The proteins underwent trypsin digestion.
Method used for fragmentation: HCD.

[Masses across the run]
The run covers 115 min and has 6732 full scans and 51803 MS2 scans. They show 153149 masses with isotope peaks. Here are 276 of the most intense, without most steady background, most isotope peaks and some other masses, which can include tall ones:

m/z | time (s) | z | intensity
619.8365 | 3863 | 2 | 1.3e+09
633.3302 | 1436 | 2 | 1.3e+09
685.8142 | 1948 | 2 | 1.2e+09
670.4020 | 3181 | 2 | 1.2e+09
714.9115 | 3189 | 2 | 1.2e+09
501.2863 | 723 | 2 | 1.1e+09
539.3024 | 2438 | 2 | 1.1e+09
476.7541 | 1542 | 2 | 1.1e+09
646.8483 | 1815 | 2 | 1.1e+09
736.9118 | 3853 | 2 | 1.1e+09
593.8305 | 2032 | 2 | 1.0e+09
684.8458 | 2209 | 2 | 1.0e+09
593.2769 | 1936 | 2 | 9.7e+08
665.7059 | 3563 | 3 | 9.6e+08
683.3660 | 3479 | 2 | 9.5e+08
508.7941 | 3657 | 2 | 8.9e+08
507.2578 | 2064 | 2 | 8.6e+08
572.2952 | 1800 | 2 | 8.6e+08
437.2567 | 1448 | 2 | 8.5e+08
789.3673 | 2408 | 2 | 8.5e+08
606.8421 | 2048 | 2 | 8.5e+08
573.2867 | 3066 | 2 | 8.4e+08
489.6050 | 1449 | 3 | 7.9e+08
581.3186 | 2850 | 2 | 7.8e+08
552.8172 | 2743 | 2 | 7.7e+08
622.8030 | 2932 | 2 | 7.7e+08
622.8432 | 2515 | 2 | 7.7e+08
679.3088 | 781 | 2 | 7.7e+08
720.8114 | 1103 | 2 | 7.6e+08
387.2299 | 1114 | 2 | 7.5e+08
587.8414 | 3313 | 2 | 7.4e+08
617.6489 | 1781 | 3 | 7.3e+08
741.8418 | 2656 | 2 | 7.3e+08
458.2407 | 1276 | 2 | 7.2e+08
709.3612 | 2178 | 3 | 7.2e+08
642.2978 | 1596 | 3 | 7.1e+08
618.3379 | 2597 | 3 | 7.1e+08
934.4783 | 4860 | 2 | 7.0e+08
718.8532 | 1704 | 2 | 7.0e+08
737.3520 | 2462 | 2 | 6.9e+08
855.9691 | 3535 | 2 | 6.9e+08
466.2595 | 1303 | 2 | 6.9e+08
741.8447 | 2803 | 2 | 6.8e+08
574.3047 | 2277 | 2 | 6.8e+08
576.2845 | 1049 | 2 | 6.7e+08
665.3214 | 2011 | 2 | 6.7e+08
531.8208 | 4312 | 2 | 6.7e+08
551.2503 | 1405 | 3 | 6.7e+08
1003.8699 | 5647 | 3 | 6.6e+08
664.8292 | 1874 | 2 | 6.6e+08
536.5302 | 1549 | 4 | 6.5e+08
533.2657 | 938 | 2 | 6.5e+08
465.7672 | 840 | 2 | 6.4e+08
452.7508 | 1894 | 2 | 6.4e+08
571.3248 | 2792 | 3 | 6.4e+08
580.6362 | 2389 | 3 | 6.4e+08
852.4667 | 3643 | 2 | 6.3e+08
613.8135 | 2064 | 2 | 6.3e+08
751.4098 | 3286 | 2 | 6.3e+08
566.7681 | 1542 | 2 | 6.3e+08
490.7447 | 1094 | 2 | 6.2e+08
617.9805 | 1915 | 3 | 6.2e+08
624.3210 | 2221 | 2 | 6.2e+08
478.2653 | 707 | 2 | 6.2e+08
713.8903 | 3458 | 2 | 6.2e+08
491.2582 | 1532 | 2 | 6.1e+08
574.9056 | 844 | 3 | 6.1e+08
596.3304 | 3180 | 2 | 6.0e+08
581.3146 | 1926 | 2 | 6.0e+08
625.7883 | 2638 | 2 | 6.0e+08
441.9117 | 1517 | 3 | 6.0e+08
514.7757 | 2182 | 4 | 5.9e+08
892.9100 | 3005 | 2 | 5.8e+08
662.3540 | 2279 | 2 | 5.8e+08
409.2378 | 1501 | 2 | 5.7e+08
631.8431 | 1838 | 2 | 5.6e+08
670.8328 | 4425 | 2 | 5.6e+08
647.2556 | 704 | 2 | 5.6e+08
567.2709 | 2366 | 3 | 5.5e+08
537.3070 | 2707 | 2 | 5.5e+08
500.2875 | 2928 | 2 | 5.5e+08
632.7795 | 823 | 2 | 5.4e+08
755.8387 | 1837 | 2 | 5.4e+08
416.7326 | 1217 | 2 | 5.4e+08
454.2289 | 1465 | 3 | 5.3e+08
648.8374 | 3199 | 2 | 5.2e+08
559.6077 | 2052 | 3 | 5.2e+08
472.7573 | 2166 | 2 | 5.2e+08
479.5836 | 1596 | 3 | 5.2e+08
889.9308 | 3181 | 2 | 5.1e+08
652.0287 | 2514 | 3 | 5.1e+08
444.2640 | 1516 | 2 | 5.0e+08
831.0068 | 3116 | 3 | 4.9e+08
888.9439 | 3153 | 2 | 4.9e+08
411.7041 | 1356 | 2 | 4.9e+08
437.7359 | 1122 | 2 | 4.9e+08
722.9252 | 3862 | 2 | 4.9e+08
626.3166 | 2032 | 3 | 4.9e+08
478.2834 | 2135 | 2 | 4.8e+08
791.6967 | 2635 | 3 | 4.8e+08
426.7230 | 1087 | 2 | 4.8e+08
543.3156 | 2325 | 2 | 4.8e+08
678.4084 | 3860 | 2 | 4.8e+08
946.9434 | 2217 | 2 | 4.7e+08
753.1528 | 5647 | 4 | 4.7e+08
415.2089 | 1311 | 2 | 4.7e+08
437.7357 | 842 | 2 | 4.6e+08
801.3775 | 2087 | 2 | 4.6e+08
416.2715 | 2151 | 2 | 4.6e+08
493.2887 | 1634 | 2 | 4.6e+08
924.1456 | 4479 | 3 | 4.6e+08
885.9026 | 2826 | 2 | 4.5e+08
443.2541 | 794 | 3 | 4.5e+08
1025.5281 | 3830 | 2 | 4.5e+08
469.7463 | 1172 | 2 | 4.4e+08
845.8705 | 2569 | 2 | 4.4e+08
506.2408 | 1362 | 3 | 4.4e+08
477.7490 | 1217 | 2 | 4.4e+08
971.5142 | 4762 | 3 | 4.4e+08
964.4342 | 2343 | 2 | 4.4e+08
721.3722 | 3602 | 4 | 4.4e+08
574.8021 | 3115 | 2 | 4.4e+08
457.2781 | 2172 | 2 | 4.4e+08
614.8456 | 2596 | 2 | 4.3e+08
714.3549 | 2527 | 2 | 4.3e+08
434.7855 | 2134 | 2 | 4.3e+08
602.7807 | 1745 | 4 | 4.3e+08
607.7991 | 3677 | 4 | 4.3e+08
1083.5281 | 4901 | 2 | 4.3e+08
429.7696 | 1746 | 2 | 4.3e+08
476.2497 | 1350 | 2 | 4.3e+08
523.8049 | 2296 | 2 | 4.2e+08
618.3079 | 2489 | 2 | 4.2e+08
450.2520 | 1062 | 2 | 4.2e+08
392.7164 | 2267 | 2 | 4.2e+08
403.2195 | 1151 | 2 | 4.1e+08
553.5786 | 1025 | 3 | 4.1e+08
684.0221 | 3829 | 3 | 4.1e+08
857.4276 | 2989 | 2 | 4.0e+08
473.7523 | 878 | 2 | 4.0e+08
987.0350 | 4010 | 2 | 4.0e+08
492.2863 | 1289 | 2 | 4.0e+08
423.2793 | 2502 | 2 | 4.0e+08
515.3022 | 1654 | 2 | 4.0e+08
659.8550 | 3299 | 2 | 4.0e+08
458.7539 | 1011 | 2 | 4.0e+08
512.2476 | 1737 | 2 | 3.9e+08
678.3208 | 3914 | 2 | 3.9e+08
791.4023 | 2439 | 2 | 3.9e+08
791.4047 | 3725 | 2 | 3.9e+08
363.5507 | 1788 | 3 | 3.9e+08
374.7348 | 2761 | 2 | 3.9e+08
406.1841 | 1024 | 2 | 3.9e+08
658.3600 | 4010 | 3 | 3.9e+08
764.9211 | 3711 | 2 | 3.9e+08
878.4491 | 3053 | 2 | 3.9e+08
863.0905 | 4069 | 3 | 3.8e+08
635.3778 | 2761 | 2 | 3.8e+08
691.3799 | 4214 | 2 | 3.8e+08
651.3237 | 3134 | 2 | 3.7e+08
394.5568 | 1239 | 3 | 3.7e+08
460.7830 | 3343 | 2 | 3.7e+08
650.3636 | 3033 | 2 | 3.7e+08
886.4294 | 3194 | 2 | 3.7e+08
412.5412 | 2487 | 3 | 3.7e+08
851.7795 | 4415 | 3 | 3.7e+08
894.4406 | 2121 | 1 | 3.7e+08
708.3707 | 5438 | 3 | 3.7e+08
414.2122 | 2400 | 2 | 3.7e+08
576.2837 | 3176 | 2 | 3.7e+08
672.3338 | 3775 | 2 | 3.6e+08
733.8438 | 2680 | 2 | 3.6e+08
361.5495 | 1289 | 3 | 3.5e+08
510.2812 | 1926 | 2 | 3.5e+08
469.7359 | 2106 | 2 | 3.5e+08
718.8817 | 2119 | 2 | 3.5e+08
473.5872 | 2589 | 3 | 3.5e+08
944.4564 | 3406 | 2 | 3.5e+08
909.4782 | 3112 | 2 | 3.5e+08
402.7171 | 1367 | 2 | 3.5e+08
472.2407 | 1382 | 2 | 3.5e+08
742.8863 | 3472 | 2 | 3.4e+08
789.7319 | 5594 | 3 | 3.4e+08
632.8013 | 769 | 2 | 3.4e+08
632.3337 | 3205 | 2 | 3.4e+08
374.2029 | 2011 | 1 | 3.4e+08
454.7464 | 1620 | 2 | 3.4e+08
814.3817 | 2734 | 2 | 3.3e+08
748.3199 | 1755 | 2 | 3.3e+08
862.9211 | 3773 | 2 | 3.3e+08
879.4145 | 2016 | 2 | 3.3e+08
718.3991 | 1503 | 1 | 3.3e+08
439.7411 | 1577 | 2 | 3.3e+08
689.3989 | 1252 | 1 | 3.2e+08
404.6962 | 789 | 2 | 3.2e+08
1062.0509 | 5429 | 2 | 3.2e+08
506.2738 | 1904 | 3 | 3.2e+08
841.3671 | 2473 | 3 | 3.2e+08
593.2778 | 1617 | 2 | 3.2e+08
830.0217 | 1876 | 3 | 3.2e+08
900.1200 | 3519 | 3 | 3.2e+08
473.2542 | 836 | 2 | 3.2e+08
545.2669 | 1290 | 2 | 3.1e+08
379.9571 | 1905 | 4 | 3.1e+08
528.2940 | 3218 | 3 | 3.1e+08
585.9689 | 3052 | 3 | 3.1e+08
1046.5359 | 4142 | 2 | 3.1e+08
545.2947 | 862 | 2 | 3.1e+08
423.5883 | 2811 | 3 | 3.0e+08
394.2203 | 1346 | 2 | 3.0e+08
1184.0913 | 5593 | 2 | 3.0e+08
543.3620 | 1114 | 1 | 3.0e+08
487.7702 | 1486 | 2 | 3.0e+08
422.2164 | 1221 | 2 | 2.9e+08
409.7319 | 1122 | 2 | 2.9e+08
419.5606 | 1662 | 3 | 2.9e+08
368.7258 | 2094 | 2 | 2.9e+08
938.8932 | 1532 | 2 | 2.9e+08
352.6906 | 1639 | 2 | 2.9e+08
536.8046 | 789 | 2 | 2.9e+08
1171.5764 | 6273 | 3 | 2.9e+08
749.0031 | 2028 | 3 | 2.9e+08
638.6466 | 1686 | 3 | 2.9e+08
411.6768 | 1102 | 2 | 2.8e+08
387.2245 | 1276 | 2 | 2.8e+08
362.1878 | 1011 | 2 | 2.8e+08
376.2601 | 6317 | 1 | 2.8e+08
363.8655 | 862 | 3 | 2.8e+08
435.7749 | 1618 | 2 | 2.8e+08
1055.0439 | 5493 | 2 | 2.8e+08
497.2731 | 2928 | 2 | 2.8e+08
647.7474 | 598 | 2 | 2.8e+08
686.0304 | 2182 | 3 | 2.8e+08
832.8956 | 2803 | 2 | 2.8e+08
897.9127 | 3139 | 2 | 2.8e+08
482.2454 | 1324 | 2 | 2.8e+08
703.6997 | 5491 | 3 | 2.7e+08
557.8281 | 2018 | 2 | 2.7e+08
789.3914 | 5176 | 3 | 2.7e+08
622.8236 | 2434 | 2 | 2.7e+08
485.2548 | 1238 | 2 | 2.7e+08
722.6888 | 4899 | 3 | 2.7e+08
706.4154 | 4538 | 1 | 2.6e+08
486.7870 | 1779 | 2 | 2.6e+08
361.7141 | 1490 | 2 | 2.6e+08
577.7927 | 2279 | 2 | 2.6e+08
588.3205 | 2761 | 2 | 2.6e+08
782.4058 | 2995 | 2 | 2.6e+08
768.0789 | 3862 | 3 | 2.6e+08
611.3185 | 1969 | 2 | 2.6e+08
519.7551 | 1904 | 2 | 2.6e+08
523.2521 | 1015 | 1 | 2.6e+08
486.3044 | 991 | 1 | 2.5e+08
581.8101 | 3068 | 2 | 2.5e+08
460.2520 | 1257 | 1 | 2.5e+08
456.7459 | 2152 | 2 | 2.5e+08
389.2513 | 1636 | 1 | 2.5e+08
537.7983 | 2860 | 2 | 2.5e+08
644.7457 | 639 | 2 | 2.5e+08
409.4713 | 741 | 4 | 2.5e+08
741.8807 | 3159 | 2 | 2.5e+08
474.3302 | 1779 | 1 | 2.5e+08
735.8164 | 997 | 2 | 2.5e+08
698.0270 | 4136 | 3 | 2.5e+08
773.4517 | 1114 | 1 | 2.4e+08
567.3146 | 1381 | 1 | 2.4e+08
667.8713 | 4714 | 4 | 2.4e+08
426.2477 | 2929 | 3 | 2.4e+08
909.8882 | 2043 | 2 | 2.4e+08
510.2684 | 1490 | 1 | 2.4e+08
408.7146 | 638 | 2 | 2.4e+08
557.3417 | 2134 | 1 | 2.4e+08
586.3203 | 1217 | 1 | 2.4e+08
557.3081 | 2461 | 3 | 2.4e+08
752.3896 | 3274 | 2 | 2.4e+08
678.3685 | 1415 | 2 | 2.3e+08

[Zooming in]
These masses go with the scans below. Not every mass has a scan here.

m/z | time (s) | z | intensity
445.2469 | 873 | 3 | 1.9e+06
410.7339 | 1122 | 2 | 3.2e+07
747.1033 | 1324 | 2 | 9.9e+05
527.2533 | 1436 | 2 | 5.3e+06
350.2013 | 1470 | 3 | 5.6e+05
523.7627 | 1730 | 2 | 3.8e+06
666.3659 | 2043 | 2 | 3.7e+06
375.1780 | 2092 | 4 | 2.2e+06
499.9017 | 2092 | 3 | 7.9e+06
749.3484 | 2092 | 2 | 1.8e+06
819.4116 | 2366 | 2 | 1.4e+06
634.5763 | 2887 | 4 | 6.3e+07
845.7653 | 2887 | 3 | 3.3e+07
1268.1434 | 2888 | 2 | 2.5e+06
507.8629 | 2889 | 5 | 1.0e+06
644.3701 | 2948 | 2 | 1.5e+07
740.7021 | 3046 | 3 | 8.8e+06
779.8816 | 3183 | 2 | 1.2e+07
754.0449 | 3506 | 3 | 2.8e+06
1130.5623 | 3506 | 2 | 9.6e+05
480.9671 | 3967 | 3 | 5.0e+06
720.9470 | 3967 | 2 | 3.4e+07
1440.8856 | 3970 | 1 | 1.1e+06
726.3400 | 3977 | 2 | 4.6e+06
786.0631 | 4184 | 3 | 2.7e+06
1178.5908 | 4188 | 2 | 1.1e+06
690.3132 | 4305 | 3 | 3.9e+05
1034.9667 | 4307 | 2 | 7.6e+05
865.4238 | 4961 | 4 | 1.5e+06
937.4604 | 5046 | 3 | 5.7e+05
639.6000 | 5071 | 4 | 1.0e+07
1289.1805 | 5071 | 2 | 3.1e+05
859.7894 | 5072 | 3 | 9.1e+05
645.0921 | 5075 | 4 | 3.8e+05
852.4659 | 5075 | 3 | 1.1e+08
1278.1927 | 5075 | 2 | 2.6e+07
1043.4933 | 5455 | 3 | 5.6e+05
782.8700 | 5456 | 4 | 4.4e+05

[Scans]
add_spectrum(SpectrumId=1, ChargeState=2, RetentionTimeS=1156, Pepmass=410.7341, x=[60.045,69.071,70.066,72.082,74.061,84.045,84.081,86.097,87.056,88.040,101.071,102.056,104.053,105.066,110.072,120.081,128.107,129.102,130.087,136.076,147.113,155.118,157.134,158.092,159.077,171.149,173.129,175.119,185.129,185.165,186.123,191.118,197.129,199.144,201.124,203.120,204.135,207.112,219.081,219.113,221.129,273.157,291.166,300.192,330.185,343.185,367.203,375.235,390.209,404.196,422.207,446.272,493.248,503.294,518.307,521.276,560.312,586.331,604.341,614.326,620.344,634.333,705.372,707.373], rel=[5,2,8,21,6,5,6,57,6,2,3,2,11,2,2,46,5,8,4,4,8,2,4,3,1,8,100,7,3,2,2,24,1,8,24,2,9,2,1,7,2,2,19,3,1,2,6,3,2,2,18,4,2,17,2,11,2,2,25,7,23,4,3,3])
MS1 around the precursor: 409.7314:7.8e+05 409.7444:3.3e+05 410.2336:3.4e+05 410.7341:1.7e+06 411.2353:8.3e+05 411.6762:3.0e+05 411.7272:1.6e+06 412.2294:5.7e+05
Labelled peaks:
| m/z | ion |
|---|---|
| 60.045 | a1 |
| 72.082 | immonium V |
| 84.081 | immonium K-17 |
| 86.097 | immonium L/I |
| 104.053 | immonium M |
| 129.102 | y1-18 |
| 130.087 | y1-17 |
| 147.113 | y1 |
| 171.149 | internal VV-28 |
| 173.129 | a2 |
| 186.123 | y2-18 |
| 199.144 | internal VV |
| 201.124 | b2 |
| 204.135 | y2 |
| 219.081 | internal MS |
| 273.157 | y3-18 |
| 291.166 | y3 |
| 300.192 | b3 |
| 330.185 | internal VVM |
| 404.196 | y4-18 |
| 422.207 | y4 |
| 521.276 | y5 |
| 620.344 | y6 |
Interpretation: SIVVMSGK 0.99

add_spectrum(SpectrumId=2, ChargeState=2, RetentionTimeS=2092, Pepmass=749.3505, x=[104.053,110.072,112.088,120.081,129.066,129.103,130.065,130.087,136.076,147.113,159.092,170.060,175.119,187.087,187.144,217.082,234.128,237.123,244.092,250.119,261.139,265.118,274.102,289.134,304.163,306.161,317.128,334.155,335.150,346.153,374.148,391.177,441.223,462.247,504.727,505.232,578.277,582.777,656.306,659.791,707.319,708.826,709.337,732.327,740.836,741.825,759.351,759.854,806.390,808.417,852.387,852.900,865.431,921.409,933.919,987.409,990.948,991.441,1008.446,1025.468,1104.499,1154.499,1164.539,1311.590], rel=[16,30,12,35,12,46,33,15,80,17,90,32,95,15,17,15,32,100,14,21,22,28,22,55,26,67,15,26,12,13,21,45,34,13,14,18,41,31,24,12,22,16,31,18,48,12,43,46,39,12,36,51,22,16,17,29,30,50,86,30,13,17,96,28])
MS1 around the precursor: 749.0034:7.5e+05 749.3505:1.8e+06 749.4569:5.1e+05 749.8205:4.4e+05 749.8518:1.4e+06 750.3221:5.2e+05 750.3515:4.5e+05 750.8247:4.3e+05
Labelled peaks:
| m/z | ion |
|---|---|
| 110.072 | immonium H |
| 112.088 | immonium R-17 |
| 120.081 | immonium F |
| 159.092 | immonium W |
| 175.119 | y1 |
| 304.163 | y2 |
| 306.161 | a2 |
| 334.155 | b2 |
| 391.177 | b3 |
| 441.223 | y3 |
| 504.727 | y8^2 |
| 505.232 | y8^2 iso1 |
| 578.277 | y4 |
| 582.777 | y10^2 |
| 656.306 | y11^2 |
| 707.319 | y5 |
| 740.836 | p-17^2 |
| 806.390 | y6 |
| 921.409 | y7 |
| 991.441 | y8-17 |
| 1008.446 | y8 |
| 1164.539 | y10 |
| 1311.590 | y11 |
Interpretation: WFGVSDVEHHER 0.99

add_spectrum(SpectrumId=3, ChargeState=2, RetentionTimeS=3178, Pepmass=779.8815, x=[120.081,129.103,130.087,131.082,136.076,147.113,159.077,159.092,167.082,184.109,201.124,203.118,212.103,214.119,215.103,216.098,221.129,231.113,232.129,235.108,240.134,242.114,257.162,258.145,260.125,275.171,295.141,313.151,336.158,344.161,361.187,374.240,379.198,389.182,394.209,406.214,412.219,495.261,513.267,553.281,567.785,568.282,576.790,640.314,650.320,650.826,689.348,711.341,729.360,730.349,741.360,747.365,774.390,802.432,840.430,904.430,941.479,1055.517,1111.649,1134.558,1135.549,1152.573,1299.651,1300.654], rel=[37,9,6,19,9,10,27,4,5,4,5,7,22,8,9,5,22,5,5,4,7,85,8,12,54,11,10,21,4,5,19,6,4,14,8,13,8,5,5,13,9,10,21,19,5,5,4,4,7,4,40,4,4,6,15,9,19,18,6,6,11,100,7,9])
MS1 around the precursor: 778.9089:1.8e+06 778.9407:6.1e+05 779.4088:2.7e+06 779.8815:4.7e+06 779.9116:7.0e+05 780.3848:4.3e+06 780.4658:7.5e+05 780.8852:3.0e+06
Labelled peaks:
| m/z | ion |
|---|---|
| 120.081 | immonium F |
| 129.103 | y1-18 |
| 130.087 | y1-17 |
| 131.082 | a2 |
| 147.113 | y1 |
| 159.077 | b2 |
| 184.109 | internal PN-28 |
| 201.124 | internal TV |
| 212.103 | internal PN |
| 216.098 | internal NT |
| 232.129 | a3 |
| 235.108 | internal SF |
| 242.114 | b3-18 |
| 257.162 | y2-18 |
| 258.145 | y2-17 |
| 260.125 | b3 |
| 275.171 | y2 |
| 295.141 | internal PNT-18 |
| 313.151 | internal PNT |
| 336.158 | internal TSF |
| 389.182 | b4-18 |
| 406.214 | y3 |
| 412.219 | internal PNTV |
| 513.267 | internal PNTVT |
| 553.281 | y4 |
| 567.785 | y10-18^2 |
| 568.282 | y10-17^2 |
| 576.790 | y10^2 |
| 640.314 | y5 |
| 650.320 | y11^2 |
| 650.826 | y11^2 iso1 |
| 741.360 | y6 |
| 840.430 | y7 |
| 941.479 | y8 |
| 1055.517 | y9 |
| 1134.558 | y10-18 |
| 1135.549 | b11-18 |
| 1152.573 | y10 |
| 1299.651 | y11 |
| 1300.654 | y11 iso1 |
Interpretation: SATFPNTVTSFMQK 0.99

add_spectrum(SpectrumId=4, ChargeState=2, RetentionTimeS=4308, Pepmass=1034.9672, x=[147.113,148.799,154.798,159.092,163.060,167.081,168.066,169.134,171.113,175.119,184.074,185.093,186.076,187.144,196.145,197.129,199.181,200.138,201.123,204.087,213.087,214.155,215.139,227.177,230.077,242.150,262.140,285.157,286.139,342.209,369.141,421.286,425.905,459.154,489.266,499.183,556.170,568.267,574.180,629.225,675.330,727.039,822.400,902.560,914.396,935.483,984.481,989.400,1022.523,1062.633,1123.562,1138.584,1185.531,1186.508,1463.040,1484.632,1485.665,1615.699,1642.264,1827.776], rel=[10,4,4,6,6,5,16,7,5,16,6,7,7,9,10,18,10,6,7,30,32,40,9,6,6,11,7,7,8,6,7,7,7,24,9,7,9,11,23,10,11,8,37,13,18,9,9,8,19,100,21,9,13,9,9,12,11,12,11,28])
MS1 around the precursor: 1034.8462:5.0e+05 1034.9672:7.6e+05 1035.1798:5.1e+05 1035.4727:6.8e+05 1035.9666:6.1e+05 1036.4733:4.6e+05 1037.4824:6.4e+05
Labelled peaks:
| m/z | ion |
|---|---|
| 147.113 | y1 |
| 214.155 | a2 |
| 242.150 | b2 |
| 262.140 | y2 |
| 459.154 | internal PDMD |
| 489.266 | y4 |
| 574.180 | internal PDMDD |
| 675.330 | y6 |
| 822.400 | y7 |
| 914.396 | y16^2 |
| 935.483 | y8 |
| 1022.523 | y9 |
| 1123.562 | y10 |
| 1615.699 | y14 |
| 1827.776 | y16 |
Interpretation: QIPDMDDMTSIFGEQVDK 0.99

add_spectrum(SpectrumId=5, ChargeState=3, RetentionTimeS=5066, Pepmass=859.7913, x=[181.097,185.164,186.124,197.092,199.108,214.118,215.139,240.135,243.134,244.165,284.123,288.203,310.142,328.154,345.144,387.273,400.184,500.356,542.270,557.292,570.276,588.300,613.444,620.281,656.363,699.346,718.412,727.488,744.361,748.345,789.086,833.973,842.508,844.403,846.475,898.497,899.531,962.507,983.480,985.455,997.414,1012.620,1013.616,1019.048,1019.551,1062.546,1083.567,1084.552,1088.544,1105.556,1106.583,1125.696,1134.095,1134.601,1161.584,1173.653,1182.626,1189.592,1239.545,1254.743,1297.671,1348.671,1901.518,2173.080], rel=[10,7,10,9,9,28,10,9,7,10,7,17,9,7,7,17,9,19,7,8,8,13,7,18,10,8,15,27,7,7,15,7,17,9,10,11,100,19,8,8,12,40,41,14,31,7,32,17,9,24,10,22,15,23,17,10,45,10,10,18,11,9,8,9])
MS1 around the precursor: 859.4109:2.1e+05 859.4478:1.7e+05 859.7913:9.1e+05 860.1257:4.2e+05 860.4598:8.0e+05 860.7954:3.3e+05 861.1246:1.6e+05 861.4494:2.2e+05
Labelled peaks:
| m/z | ion |
|---|---|
| 181.097 | internal PT-18 |
| 186.124 | a2 |
| 197.092 | b2-17 |
| 199.108 | internal PT |
| 214.118 | b2 |
| 215.139 | internal EL-28 |
| 243.134 | internal EL |
| 288.203 | y2 |
| 387.273 | y3 |
| 400.184 | internal LGDN |
| 500.356 | y4 |
| 613.444 | y5 |
| 727.488 | y6 |
| 842.508 | y7 |
| 899.531 | y8 |
| 962.507 | y16^2 |
| 1012.620 | y9 |
| 1013.616 | y9 iso1 |
| 1019.048 | y17^2 |
| 1019.551 | y17^2 iso1 |
| 1083.567 | y18^2 |
| 1125.696 | y10 |
| 1134.095 | y19^2 |
| 1134.601 | y19^2 iso1 |
| 1182.626 | y20^2 |
| 1254.743 | y11 |
| 2173.080 | b19-18 |
Interpretation: VNPTELEQYNIEILGDNLIVIR with a sodium ion in place of a proton (+21.982 Da) (unlocalised) 0.90

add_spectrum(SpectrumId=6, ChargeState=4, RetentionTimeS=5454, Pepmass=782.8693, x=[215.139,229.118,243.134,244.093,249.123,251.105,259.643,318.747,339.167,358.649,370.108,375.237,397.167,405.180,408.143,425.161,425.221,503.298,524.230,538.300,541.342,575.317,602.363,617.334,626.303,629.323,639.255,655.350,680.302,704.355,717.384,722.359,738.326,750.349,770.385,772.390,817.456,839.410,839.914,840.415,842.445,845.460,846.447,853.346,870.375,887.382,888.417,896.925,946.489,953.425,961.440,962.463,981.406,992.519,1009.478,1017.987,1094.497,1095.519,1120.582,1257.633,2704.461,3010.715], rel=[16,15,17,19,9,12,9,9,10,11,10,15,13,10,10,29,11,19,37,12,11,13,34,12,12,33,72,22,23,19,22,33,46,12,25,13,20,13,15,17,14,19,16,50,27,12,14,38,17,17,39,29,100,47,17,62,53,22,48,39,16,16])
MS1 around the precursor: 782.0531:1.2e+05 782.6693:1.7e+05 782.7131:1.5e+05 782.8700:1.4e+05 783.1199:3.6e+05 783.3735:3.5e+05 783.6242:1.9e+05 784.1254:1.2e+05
Labelled peaks:
| m/z | ion |
|---|---|
| 215.139 | internal LE-28 |
| 243.134 | internal LE |
| 244.093 | internal DQ |
| 375.237 | y3 |
| 397.167 | a3 |
| 408.143 | internal EDY |
| 425.161 | b3 |
| 503.298 | y4 |
| 524.230 | b4 |
| 602.363 | y5 |
| 629.323 | y10^2 |
| 639.255 | b5 |
| 717.384 | y6 |
| 722.359 | y11^2 |
| 738.326 | b6 |
| 839.410 | y13^2 |
| 839.914 | y13^2 iso1 |
| 840.415 | y13^2 iso2 |
| 845.460 | y7 |
| 853.346 | b7 |
| 888.417 | y14-17^2 |
| 896.925 | y14^2 |
| 961.440 | y15^2 |
| 981.406 | b8 |
| 992.519 | y8 |
| 1009.478 | y16-17^2 |
| 1017.987 | y16^2 |
| 1094.497 | b9 |
| 1120.582 | y9 |
| 1257.633 | y10 |
Interpretation: (+42.01)-MNHVDVDQILEDYAWHQFQDVQSLR 0.99

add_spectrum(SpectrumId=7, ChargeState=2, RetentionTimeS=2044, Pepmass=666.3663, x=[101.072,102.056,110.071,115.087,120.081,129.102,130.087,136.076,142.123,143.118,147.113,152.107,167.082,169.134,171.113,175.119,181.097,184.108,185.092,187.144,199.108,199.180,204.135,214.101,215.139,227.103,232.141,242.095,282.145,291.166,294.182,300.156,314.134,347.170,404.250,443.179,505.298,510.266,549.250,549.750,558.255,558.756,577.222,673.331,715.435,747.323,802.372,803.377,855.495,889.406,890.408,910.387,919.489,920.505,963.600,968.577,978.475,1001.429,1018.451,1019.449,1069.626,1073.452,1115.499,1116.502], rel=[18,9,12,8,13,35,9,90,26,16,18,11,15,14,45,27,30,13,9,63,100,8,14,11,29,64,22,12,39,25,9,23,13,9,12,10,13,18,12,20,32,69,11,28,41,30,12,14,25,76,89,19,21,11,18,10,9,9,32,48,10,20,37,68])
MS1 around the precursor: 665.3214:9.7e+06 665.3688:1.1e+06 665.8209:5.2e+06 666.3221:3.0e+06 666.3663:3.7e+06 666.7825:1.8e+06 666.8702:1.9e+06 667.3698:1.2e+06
Labelled peaks:
| m/z | ion |
|---|---|
| 129.102 | y1-18 |
| 130.087 | y1-17 |
| 147.113 | y1 |
| 171.113 | a2 |
| 181.097 | b2-18 |
| 199.108 | b2 |
| 204.135 | y2 |
| 282.145 | b3-18 |
| 291.166 | y3 |
| 300.156 | b3 |
| 404.250 | y4 |
| 505.298 | y5 |
| 715.435 | y7 |
| 855.495 | y9-64 |
| 919.489 | y9 |
| 968.577 | y10-64 |
| 1069.626 | y11-64 |
Interpretation: PTTIGM(+15.99)PLTISGK 0.99

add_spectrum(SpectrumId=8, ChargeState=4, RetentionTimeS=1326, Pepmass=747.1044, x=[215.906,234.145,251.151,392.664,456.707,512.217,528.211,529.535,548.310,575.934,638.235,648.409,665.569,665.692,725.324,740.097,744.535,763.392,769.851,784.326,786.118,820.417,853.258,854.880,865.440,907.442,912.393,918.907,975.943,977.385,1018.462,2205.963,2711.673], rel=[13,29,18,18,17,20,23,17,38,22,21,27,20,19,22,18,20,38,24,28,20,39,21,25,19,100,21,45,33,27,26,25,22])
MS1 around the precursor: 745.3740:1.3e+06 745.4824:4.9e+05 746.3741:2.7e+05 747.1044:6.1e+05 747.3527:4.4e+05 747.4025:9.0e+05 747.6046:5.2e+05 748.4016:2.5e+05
Labelled peaks:
| m/z | ion |
|---|---|
| 234.145 | y2 |
| 392.664 | b6^2 |
| 512.217 | b8-17^2 |
| 528.211 | b4 |
| 548.310 | y5 |
| 763.392 | y8 |
| 784.326 | b6 |
| 820.417 | y9 |
| 854.880 | b13^2 |
| 907.442 | y10 |
| 912.393 | b7 |
| 918.907 | b14^2 |
| 1018.462 | y11-17 |
Interpretation: MQMHQQQQFQQHQQLQSGGSASNLSK picked at isotope +1 0.90

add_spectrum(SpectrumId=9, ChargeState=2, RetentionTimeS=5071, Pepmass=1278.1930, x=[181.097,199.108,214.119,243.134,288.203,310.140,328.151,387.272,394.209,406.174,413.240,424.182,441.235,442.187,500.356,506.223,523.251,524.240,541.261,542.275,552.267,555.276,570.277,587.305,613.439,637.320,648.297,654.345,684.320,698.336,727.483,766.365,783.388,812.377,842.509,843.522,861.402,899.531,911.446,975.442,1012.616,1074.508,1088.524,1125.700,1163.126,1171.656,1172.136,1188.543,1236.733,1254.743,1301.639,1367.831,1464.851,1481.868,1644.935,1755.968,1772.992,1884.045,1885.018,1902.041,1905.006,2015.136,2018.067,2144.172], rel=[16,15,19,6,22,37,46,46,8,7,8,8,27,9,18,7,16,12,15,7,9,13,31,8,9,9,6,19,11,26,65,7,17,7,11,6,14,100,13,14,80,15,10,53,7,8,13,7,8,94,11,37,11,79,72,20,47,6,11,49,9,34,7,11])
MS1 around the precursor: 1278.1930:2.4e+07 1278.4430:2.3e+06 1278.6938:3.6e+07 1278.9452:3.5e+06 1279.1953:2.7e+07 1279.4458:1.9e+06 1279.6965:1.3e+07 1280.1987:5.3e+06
Relative to scan 5, this peptide measures about 21.98 Da lighter. The peaks in common include scan 5's y4, y5, y6, y7, y8, y9, y10 and y11.
Labelled peaks:
| m/z | ion |
|---|---|
| 181.097 | internal PT-18 |
| 199.108 | internal PT |
| 214.119 | b2 |
| 243.134 | internal EL |
| 288.203 | y2 |
| 310.140 | internal PTE-18 |
| 328.151 | internal PTE |
| 387.272 | y3 |
| 394.209 | b4-18 |
| 406.174 | internal QYN |
| 413.240 | internal EILG |
| 441.235 | internal PTEL |
| 500.356 | y4 |
| 523.251 | b5-18 |
| 524.240 | b5-17 |
| 541.261 | b5 |
| 570.277 | internal PTELE |
| 613.439 | y5 |
| 637.320 | b6-17 |
| 654.345 | b6 |
| 698.336 | internal PTELEQ |
| 727.483 | y6 |
| 766.365 | b7-17 |
| 783.388 | b7 |
| 842.509 | y7 |
| 899.531 | y8 |
| 911.446 | b8 |
| 1012.616 | y9 |
| 1074.508 | b9 |
| 1125.700 | y10 |
| 1163.126 | y20-17^2 |
| 1188.543 | b10 |
| 1236.733 | y11-18 |
| 1254.743 | y11 |
| 1301.639 | b11 |
| 1367.831 | y12 |
| 1464.851 | y13-17 |
| 1481.868 | y13 |
| 1644.935 | y14 |
| 1755.968 | y15-17 |
| 1772.992 | y15 |
| 1885.018 | y16-17 |
| 1902.041 | y16 |
| 2144.172 | y18 |
Interpretation: VNPTELEQYNIEILGDNLIVIR 0.99

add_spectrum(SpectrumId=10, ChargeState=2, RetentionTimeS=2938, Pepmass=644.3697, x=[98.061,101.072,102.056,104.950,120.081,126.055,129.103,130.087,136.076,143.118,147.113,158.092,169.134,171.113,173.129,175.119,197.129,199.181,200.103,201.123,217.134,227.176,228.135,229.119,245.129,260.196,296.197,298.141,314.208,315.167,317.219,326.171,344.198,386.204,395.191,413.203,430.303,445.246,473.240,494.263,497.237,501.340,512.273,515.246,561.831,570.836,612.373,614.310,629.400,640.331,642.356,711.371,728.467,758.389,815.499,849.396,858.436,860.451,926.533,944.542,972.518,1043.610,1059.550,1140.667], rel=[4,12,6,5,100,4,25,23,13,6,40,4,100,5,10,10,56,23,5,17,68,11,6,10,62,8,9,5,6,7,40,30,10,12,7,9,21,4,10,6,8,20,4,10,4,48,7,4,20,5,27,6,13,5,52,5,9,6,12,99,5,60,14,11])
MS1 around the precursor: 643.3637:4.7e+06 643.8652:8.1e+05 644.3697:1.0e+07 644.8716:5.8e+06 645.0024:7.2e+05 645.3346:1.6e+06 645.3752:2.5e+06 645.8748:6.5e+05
Labelled peaks:
| m/z | ion |
|---|---|
| 101.072 | immonium Q |
| 102.056 | immonium E |
| 120.081 | immonium F |
| 129.103 | y1-18 |
| 130.087 | y1-17 |
| 143.118 | internal IG-28 |
| 147.113 | y1 |
| 169.134 | internal PV-28 |
| 171.113 | internal IG |
| 197.129 | internal PV |
| 200.103 | internal QA |
| 201.123 | internal VE-28 |
| 217.134 | a2 |
| 228.135 | internal VQ |
| 229.119 | internal VE |
| 245.129 | b2 |
| 260.196 | y2 |
| 315.167 | internal SVQ |
| 317.219 | y3 |
| 326.171 | internal PVE |
| 344.198 | b3 |
| 386.204 | internal SVQA |
| 413.203 | internal PVES |
| 430.303 | y4 |
| 445.246 | a4 |
| 473.240 | b4 |
| 501.340 | y5 |
| 512.273 | internal PVESV |
| 561.831 | y11-18^2 |
| 570.836 | y11^2 |
| 612.373 | y6-17 |
| 629.400 | y6 |
| 640.331 | internal PVESVQ |
| 728.467 | y7 |
| 815.499 | y8 |
| 858.436 | b8 |
| 926.533 | y9-18 |
| 944.542 | y9 |
| 1043.610 | y10 |
| 1140.667 | y11 |
Interpretation: FPVESVQAIGLK 0.99

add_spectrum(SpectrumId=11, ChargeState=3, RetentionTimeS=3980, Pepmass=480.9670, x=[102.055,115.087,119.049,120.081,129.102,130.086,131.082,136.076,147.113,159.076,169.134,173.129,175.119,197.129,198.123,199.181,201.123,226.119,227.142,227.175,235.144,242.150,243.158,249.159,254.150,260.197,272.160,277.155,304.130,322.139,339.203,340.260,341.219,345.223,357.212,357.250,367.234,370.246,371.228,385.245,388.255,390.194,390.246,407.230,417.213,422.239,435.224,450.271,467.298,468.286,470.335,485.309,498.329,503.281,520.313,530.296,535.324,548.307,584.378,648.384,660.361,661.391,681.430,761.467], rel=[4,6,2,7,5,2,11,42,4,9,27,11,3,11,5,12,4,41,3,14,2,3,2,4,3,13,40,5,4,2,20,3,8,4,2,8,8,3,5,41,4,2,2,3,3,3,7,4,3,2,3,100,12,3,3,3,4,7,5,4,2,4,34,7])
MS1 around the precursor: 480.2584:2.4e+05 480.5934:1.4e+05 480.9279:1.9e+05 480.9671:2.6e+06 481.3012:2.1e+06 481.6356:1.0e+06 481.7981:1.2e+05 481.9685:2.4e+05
Labelled peaks:
| m/z | ion |
|---|---|
| 129.102 | y1-18 |
| 130.086 | y1-17 |
| 131.082 | a2 |
| 136.076 | immonium Y |
| 147.113 | y1 |
| 159.076 | b2 |
| 169.134 | internal VP-28 |
| 197.129 | internal VP |
| 198.123 | internal PQ-28 |
| 199.181 | internal II-28 |
| 226.119 | internal PQ |
| 227.175 | internal II |
| 242.150 | internal QL |
| 243.158 | y4^2 |
| 249.159 | internal IY-28 |
| 254.150 | b3-18 |
| 260.197 | y2 |
| 272.160 | b3 |
| 277.155 | internal IY |
| 339.203 | internal PQL |
| 340.260 | internal III |
| 341.219 | y6^2 |
| 357.250 | a4 |
| 367.234 | b4-18 |
| 370.246 | y3-18 |
| 371.228 | y3-17 |
| 385.245 | b4 |
| 388.255 | y3 |
| 422.239 | internal PVPQ |
| 467.298 | y4-18 |
| 468.286 | y4-17 |
| 470.335 | a5 |
| 485.309 | y4 |
| 498.329 | b5 |
| 520.313 | y9-17^2 |
| 535.324 | internal PVPQL |
| 584.378 | y5 |
| 661.391 | b6 |
| 681.430 | y6 |
Interpretation: SAIIIYVPVPQLK 0.99

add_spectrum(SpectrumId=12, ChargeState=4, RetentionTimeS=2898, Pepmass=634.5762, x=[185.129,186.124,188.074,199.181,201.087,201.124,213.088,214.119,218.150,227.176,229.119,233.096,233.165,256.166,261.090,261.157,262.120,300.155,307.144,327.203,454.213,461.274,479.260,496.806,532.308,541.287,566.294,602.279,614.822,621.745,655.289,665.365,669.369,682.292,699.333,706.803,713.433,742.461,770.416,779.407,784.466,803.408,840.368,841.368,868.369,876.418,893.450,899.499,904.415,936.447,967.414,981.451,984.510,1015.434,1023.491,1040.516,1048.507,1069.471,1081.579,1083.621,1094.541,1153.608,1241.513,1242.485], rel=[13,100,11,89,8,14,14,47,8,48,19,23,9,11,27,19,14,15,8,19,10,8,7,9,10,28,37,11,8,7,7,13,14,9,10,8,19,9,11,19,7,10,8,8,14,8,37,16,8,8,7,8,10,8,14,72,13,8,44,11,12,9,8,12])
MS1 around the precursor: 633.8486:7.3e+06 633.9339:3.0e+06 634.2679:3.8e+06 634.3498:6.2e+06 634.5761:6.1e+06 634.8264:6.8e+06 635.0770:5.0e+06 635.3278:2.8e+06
Labelled peaks:
| m/z | ion |
|---|---|
| 186.124 | a2 |
| 214.119 | b2 |
| 261.157 | y2 |
| 327.203 | b3 |
| 461.274 | y4 |
| 532.308 | y5 |
| 541.287 | y10^2 |
| 614.822 | y11^2 |
| 669.369 | y6 |
| 699.333 | y19^3 |
| 770.416 | y7 |
| 984.510 | y9 |
| 1048.507 | y19^2 |
| 1081.579 | y10 |
Interpretation: NVIIWGNHSGTQFPDVTHATVNK 0.99

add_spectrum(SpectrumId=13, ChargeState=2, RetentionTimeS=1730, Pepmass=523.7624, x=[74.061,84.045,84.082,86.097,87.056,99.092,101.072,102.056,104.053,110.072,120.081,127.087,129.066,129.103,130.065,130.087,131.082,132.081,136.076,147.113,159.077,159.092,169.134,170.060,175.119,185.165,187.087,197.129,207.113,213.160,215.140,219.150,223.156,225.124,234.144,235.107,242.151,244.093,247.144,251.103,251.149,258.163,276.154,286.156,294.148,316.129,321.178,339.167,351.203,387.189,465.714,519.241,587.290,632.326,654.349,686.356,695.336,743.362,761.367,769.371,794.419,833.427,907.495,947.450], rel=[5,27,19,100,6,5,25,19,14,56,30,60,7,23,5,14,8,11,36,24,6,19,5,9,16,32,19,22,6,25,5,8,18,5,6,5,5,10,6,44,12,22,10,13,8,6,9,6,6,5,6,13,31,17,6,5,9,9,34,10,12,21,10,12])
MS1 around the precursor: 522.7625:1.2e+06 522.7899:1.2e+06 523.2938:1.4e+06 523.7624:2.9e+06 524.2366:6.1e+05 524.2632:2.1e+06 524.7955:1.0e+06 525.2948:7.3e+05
Labelled peaks:
| m/z | ion |
|---|---|
| 84.045 | immonium E-18 |
| 84.082 | immonium K-17 |
| 86.097 | immonium L/I |
| 87.056 | immonium N |
| 102.056 | immonium E |
| 129.103 | y1-18 |
| 130.087 | y1-17 |
| 147.113 | y1 |
| 159.092 | immonium W |
| 258.163 | a2 |
| 276.154 | y2 |
| 286.156 | b2 |
| 387.189 | y3-18 |
| 465.714 | y7-17^2 |
| 519.241 | y4 |
| 632.326 | y5 |
| 743.362 | y6-18 |
| 761.367 | y6 |
| 947.450 | y7 |
Interpretation: VWEINEEK 0.99

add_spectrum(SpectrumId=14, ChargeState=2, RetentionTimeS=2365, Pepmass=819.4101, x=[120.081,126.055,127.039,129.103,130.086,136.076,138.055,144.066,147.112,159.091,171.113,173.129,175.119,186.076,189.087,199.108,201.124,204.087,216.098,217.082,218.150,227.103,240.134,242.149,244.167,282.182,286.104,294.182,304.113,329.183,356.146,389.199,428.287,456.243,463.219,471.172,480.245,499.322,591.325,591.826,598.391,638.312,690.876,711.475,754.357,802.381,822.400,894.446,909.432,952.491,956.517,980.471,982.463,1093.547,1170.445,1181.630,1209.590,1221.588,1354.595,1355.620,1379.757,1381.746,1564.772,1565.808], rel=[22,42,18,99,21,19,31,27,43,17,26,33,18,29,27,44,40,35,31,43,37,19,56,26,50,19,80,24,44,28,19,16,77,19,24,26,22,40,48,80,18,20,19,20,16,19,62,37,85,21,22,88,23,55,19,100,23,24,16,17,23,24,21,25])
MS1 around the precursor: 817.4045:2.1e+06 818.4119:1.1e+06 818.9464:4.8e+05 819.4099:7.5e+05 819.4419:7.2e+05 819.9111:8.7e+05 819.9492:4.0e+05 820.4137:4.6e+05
Labelled peaks:
| m/z | ion |
|---|---|
| 120.081 | immonium F |
| 129.103 | y1-18 |
| 130.086 | y1-17 |
| 147.112 | y1 |
| 189.087 | a2 |
| 216.098 | internal SAG |
| 217.082 | b2 |
| 286.104 | b3-18 |
| 294.182 | y2 |
| 304.113 | b3 |
| 329.183 | internal SIQ |
| 463.219 | y4-17 |
| 480.245 | y4 |
| 638.312 | y6 |
| 822.400 | y8 |
| 909.432 | y9 |
| 980.471 | y10 |
| 1093.547 | y11 |
Interpretation: SESIQLASPSSAGEFK 0.99

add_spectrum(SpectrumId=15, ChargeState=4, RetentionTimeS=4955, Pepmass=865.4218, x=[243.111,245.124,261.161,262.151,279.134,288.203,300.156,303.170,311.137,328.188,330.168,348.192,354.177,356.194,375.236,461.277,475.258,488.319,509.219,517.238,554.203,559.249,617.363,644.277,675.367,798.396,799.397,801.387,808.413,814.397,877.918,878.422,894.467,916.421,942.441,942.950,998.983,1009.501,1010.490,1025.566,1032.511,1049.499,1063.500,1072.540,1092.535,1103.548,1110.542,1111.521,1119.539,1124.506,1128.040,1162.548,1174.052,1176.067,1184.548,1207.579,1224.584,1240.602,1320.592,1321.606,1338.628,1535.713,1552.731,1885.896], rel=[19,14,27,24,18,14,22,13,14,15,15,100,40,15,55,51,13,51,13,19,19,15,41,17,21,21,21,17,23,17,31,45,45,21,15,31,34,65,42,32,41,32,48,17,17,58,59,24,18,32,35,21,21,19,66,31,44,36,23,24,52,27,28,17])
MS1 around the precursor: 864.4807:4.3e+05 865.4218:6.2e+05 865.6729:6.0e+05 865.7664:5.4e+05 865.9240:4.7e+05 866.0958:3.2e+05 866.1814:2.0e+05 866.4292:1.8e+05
Labelled peaks:
| m/z | ion |
|---|---|
| 245.124 | y2-17 |
| 261.161 | internal LF |
| 262.151 | y2 |
| 300.156 | internal LDA |
| 328.188 | internal LVD |
| 348.192 | b3 |
| 354.177 | internal PQQ |
| 375.236 | y3 |
| 461.277 | b4 |
| 475.258 | internal FLVD |
| 488.319 | y4 |
| 517.238 | internal PQQY |
| 617.363 | y5 |
| 675.367 | b6 |
| 894.467 | y7 |
| 1009.501 | y8 |
| 1092.535 | y9-18 |
| 1110.542 | y9 |
| 1224.584 | y10 |
| 1321.606 | y11-17 |
| 1338.628 | y11 |
| 1552.731 | y13 |
Interpretation: SLFLVDMPQQYGNLDAIDVNNTDNYEILSR picked at isotope +1 0.75; else SLFLVDMPQ(+0.98)QYGNLDAIDVNNTDNYEILSR 0.05; else SLFLVDMPQQYGN(+0.98)LDAIDVNNTDNYEILSR 0.05

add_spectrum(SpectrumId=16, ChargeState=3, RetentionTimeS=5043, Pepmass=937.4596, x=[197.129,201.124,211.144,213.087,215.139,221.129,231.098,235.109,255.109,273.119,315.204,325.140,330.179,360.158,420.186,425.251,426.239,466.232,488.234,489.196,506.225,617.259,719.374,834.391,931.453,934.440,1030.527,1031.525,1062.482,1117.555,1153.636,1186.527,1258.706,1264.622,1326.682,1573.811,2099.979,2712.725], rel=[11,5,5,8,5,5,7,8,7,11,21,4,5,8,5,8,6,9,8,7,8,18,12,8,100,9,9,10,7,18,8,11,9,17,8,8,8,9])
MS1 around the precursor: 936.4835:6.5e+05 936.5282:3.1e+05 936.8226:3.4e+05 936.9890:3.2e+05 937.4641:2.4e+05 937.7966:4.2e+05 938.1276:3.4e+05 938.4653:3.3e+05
Labelled peaks:
| m/z | ion |
|---|---|
| 197.129 | internal VP |
| 201.124 | y2-17 |
| 213.087 | internal PD |
| 231.098 | internal TE |
| 235.109 | internal FS |
| 255.109 | b3-18 |
| 273.119 | b3 |
| 315.204 | y3 |
| 360.158 | internal PDF |
| 425.251 | y4-18 |
| 426.239 | y4-17 |
| 466.232 | y8^2 |
| 489.196 | internal PDFE |
| 617.259 | internal PDFEQ |
| 719.374 | y6 |
| 834.391 | y7 |
| 931.453 | y8 |
| 1030.527 | y9 |
| 1031.525 | y9 iso1 |
| 1117.555 | y10 |
| 1264.622 | y11 |
Interpretation: GQSLMSESINGVTEIFSVPDFEQPAK 0.90

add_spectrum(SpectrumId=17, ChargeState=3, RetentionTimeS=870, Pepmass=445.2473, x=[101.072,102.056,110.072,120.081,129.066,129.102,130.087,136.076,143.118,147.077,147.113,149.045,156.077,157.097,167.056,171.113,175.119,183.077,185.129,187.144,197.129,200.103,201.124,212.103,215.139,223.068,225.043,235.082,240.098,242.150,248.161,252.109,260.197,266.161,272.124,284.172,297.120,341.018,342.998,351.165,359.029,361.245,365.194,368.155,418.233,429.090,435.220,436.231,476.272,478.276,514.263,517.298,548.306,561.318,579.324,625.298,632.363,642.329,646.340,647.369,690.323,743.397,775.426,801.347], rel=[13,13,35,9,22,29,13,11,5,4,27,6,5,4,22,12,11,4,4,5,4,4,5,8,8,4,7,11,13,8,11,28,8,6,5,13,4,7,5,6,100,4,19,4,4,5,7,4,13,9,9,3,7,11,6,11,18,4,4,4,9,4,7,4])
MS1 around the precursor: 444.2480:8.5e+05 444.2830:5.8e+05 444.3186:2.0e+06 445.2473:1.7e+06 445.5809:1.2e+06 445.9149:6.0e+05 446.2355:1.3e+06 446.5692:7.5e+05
Labelled peaks:
| m/z | ion |
|---|---|
| 101.072 | immonium Q |
| 102.056 | immonium E |
| 110.072 | immonium H |
| 129.102 | y1-18 |
| 130.087 | y1-17 |
| 147.113 | y1 |
| 235.082 | b2-17 |
| 252.109 | b2 |
| 266.161 | y2-18 |
| 284.172 | y2 |
| 365.194 | b3 |
| 368.155 | internal TEH |
| 476.272 | y8-18^2 |
| 478.276 | b4 |
| 514.263 | y4 |
| 561.318 | b5-18 |
| 579.324 | b5 |
| 625.298 | y5-17 |
Interpretation: NHIITLQTEHK 0.99

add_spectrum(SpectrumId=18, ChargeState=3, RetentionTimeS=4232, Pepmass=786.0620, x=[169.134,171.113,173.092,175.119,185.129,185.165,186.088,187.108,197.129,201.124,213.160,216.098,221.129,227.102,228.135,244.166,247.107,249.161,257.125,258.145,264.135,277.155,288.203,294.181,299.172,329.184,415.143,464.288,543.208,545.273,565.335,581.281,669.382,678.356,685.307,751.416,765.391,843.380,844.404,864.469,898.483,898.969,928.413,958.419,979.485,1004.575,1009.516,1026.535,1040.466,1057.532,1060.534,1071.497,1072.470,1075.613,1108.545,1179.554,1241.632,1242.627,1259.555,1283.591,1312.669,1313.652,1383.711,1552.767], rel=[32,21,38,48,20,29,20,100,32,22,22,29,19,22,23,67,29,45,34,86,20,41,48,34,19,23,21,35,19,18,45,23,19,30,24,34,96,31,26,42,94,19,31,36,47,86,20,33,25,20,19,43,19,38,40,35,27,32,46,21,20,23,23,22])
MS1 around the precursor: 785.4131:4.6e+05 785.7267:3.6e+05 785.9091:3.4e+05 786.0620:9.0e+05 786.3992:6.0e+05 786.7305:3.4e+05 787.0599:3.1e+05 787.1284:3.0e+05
Labelled peaks:
| m/z | ion |
|---|---|
| 175.119 | y1 |
| 249.161 | a2 |
| 277.155 | b2 |
| 288.203 | y2 |
| 581.281 | y10-18^2 |
| 678.356 | y5 |
| 765.391 | y6 |
| 979.485 | y8 |
| 1060.534 | b10-18 |
| 1179.554 | y10 |
Interpretation: YIILENTSGSVAEDVSNFEIR 0.90
Looks chimeric with: SVAANTQFWTGLFK (2+, m/z 785.41): b2 187.108, b3 258.145, y2 294.181, b4 329.184, y4 464.288, y5 565.335, y6 751.416, y7 898.483, y8 1026.535, y10 1241.632, y11 1312.669, y12 1383.711

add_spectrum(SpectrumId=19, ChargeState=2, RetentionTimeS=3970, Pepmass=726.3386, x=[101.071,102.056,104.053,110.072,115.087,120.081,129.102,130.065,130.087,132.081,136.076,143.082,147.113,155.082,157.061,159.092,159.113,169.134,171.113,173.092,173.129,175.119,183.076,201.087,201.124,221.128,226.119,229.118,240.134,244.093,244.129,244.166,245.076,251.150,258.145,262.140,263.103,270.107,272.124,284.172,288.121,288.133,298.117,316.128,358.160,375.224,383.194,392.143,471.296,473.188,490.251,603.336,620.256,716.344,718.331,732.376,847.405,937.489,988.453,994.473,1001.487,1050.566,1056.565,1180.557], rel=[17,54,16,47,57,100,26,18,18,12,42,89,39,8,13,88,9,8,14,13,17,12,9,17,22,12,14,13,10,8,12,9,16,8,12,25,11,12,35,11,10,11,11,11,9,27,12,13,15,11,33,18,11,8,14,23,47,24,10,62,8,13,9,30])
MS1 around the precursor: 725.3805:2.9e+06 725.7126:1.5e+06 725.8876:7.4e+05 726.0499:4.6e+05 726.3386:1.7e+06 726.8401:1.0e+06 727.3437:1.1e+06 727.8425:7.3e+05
Labelled peaks:
| m/z | ion |
|---|---|
| 102.056 | immonium E |
| 115.087 | a2 |
| 120.081 | immonium F |
| 129.102 | y1-18 |
| 130.087 | y1-17 |
| 143.082 | b2 |
| 147.113 | y1 |
| 159.092 | immonium W |
| 173.092 | internal AE-28 |
| 183.076 | internal AE-18 |
| 201.087 | internal AE |
| 201.124 | internal LD-28 |
| 229.118 | internal LD |
| 244.129 | a3 |
| 245.076 | internal DE |
| 262.140 | y2 |
| 263.103 | internal FD |
| 272.124 | b3 |
| 288.133 | internal EW-28 |
| 298.117 | internal EW-18 |
| 316.128 | internal EW |
| 358.160 | internal DEL |
| 375.224 | y3 |
| 392.143 | internal FDE |
| 473.188 | internal DELD |
| 490.251 | y4 |
| 603.336 | y5 |
| 732.376 | y6 |
| 847.405 | y7 |
| 994.473 | y8 |
| 1180.557 | y9 |
Interpretation: AAEWFDELDLDK 0.99

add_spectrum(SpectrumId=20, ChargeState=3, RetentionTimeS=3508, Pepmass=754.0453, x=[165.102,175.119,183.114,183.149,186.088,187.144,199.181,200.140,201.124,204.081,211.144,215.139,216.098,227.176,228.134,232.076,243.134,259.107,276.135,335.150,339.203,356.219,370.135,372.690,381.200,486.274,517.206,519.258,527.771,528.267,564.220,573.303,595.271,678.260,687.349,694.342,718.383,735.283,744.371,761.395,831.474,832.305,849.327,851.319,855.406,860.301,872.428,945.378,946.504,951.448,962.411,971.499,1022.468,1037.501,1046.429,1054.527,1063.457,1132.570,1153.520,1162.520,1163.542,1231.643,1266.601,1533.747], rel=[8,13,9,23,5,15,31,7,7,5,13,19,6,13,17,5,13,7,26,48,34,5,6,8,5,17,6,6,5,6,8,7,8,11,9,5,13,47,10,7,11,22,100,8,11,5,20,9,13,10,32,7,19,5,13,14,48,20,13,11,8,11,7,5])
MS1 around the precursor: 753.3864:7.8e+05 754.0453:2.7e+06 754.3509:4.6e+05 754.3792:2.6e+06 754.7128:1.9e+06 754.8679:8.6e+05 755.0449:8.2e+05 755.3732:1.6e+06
Labelled peaks:
| m/z | ion |
|---|---|
| 175.119 | y1 |
| 183.114 | internal VT-18 |
| 183.149 | internal IP-28 |
| 186.088 | internal GQ |
| 187.144 | internal TI-28 |
| 199.181 | a2 |
| 200.140 | internal QV-28 |
| 201.124 | internal VT |
| 211.144 | internal IP |
| 215.139 | internal TI |
| 227.176 | b2 |
| 228.134 | internal QV |
| 276.135 | internal QF |
| 335.150 | y2 |
| 339.203 | internal PIQ |
| 486.274 | internal PIQF |
| 564.220 | y4 |
| 573.303 | internal PIQFS |
| 678.260 | y5 |
| 687.349 | internal PIQFSN |
| 735.283 | y6 |
| 832.305 | y7-17 |
| 849.327 | y7 |
| 945.378 | y8-17 |
| 962.411 | y8 |
| 1046.429 | y9-17 |
| 1063.457 | y9 |
| 1162.520 | y10 |
Interpretation: LIPIQFSNGQVTINGNNDC(+57.02)R 0.99

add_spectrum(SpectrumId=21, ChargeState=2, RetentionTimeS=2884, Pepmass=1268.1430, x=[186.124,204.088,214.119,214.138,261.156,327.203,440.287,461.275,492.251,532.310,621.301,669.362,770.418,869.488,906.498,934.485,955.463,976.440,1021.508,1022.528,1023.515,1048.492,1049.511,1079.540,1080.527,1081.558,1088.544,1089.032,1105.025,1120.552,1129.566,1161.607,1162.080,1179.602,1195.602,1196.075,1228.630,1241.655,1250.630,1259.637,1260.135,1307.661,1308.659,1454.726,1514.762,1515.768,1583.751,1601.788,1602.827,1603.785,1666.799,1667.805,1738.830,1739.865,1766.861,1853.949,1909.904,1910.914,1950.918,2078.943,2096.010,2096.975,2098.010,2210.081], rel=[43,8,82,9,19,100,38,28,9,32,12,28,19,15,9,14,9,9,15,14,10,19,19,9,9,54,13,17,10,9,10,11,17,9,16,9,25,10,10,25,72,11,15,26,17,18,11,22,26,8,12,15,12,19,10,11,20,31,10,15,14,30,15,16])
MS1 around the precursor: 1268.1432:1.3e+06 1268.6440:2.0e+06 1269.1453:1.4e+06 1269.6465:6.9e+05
Same neutral mass as scan 12, at another charge and at about the same time. Shared peaks include scan 12's b3, y2, y4, y5, y6, y7, y10 and y19^2.
Labelled peaks:
| m/z | ion |
|---|---|
| 186.124 | a2 |
| 214.119 | b2 |
| 261.156 | y2 |
| 327.203 | b3 |
| 440.287 | b4 |
| 461.275 | y4 |
| 532.310 | y5 |
| 621.301 | internal PDVTHA |
| 669.362 | y6 |
| 770.418 | y7 |
| 869.488 | y8 |
| 906.498 | a8 |
| 934.485 | b8 |
| 955.463 | y18^2 |
| 1021.508 | b9 |
| 1048.492 | y19^2 |
| 1079.540 | b20-18^2 |
| 1081.558 | y10 |
| 1088.544 | b20^2 |
| 1105.025 | y20^2 |
| 1129.566 | b21-17^2 |
| 1161.607 | y21^2 |
| 1179.602 | b11 |
| 1228.630 | y11 |
| 1259.637 | p-17^2 |
| 1260.135 | p-17^2 iso1 |
| 1307.661 | b12 |
| 1308.659 | b12 iso1 |
| 1454.726 | b13 |
| 1514.762 | y14 |
| 1515.768 | y14 iso1 |
| 1583.751 | y15-18 |
| 1601.788 | y15 |
| 1666.799 | b15 |
| 1667.805 | b15 iso1 |
| 1738.830 | y16 |
| 1909.904 | y18 |
| 1910.914 | y18 iso1 |
| 2078.943 | y19-17 |
| 2096.010 | y19 |
Interpretation: NVIIWGNHSGTQFPDVTHATVNK 0.99

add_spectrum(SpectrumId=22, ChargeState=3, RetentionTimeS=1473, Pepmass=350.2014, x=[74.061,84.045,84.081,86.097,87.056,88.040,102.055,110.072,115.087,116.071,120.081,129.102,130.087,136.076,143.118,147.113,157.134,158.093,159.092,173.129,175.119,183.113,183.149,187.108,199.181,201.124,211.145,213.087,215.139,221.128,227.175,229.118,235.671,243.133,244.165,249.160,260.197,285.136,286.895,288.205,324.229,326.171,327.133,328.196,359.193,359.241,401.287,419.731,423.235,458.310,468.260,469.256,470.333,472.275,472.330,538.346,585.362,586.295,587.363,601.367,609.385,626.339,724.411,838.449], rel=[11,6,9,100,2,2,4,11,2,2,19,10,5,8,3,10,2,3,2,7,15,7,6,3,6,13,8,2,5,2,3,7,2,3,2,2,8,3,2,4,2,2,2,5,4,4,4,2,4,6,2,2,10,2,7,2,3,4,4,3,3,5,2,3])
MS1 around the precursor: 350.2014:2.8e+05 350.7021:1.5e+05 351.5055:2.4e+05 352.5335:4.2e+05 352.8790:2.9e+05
Labelled peaks:
| m/z | ion |
|---|---|
| 86.097 | immonium L/I |
| 87.056 | immonium N |
| 88.040 | immonium D |
| 110.072 | immonium H |
| 158.093 | y1-17 |
| 175.119 | y1 |
| 183.149 | a2 |
| 199.181 | internal LL-28 |
| 211.145 | b2 |
| 227.175 | internal LL |
| 288.205 | y2 |
| 327.133 | internal PND |
| 401.287 | y3 |
| 419.731 | y7^2 |
| 468.260 | y8^2 |
| 538.346 | y4 |
| 609.385 | y5 |
| 724.411 | y6 |
| 838.449 | y7 |
Interpretation: LPNDAHLLR 0.99

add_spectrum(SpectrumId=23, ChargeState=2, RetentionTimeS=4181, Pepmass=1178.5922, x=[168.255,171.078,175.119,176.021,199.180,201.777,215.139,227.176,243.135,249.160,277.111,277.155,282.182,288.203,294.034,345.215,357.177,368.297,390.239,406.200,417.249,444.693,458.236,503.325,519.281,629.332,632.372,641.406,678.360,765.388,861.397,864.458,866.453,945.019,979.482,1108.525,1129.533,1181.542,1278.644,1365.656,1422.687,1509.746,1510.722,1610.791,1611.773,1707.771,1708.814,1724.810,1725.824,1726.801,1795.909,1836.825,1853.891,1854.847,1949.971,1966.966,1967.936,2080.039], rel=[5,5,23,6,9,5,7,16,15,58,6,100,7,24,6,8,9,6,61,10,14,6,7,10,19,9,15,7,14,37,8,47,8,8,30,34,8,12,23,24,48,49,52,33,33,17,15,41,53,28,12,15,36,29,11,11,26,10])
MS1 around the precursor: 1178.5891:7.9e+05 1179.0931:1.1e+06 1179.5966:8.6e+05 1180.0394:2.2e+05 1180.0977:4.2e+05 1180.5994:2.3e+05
Same neutral mass as scan 18, in a different charge state. Recurring here: scan 18's b2, y1, y2, y5, y6 and y8.
Labelled peaks:
| m/z | ion |
|---|---|
| 175.119 | y1 |
| 199.180 | internal II-28 |
| 215.139 | internal LE-28 |
| 227.176 | internal II |
| 243.135 | internal LE |
| 249.160 | a2 |
| 277.155 | b2 |
| 288.203 | y2 |
| 357.177 | internal LEN |
| 390.239 | b3 |
| 417.249 | y3 |
| 503.325 | b4 |
| 632.372 | b5 |
| 678.360 | y5 |
| 765.388 | y6 |
| 864.458 | y7 |
| 979.482 | y8 |
| 1108.525 | y9 |
| 1278.644 | y11 |
| 1365.656 | y12 |
| 1422.687 | y13 |
| 1509.746 | y14 |
| 1610.791 | y15 |
| 1707.771 | y16-17 |
| 1724.810 | y16 |
| 1725.824 | y16 iso1 |
| 1836.825 | y17-17 |
| 1966.966 | y18 |
| 2080.039 | y19 |
Interpretation: YIILENTSGSVAEDVSNFEIR 0.99

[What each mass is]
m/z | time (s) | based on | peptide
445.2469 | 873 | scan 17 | NHIITLQTEHK
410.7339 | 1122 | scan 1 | SIVVMSGK
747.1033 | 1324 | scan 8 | MQMHQQQQFQQHQQLQSGGSASNLSK picked at isotope +1
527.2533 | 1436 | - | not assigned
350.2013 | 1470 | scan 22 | LPNDAHLLR
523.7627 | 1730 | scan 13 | VWEINEEK
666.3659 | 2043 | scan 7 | PTTIGM(+15.99)PLTISGK
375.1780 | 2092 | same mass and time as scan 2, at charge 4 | WFGVSDVEHHER
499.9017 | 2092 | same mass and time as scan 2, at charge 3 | WFGVSDVEHHER
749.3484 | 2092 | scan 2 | WFGVSDVEHHER
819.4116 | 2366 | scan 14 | SESIQLASPSSAGEFK
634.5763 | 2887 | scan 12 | NVIIWGNHSGTQFPDVTHATVNK
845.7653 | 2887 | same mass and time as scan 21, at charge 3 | NVIIWGNHSGTQFPDVTHATVNK
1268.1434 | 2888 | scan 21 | NVIIWGNHSGTQFPDVTHATVNK
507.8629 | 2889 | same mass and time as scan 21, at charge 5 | NVIIWGNHSGTQFPDVTHATVNK
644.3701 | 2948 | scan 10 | FPVESVQAIGLK
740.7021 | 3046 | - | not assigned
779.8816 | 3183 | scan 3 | SATFPNTVTSFMQK
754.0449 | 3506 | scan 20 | LIPIQFSNGQVTINGNNDC(+57.02)R
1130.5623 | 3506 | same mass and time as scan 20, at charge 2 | LIPIQFSNGQVTINGNNDC(+57.02)R
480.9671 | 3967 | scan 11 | SAIIIYVPVPQLK
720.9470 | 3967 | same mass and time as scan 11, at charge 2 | SAIIIYVPVPQLK
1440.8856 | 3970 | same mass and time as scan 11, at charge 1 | SAIIIYVPVPQLK
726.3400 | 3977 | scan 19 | AAEWFDELDLDK
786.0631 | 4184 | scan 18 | YIILENTSGSVAEDVSNFEIR
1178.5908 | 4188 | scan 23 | YIILENTSGSVAEDVSNFEIR
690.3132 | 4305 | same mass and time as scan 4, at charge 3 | QIPDMDDMTSIFGEQVDK
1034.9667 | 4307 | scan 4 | QIPDMDDMTSIFGEQVDK
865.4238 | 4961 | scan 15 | SLFLVDMPQQYGNLDAIDVNNTDNYEILSR picked at isotope +1 (uncertain)
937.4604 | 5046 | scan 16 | GQSLMSESINGVTEIFSVPDFEQPAK
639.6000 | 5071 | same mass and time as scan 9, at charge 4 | VNPTELEQYNIEILGDNLIVIR
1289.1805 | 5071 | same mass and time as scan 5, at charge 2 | VNPTELEQYNIEILGDNLIVIR with a sodium ion in place of a proton (+21.982 Da) (unlocalised)
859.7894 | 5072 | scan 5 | VNPTELEQYNIEILGDNLIVIR, carrying a sodium ion in place of a proton (+21.982 Da) at an undetermined site
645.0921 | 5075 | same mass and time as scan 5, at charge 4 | VNPTELEQYNIEILGDNLIVIR plus a sodium ion in place of a proton (+21.982 Da), site not determined
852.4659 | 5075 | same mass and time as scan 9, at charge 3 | VNPTELEQYNIEILGDNLIVIR
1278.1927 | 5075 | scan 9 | VNPTELEQYNIEILGDNLIVIR
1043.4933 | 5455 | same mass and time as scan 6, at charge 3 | (+42.01)-MNHVDVDQILEDYAWHQFQDVQSLR
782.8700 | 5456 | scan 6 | (+42.01)-MNHVDVDQILEDYAWHQFQDVQSLR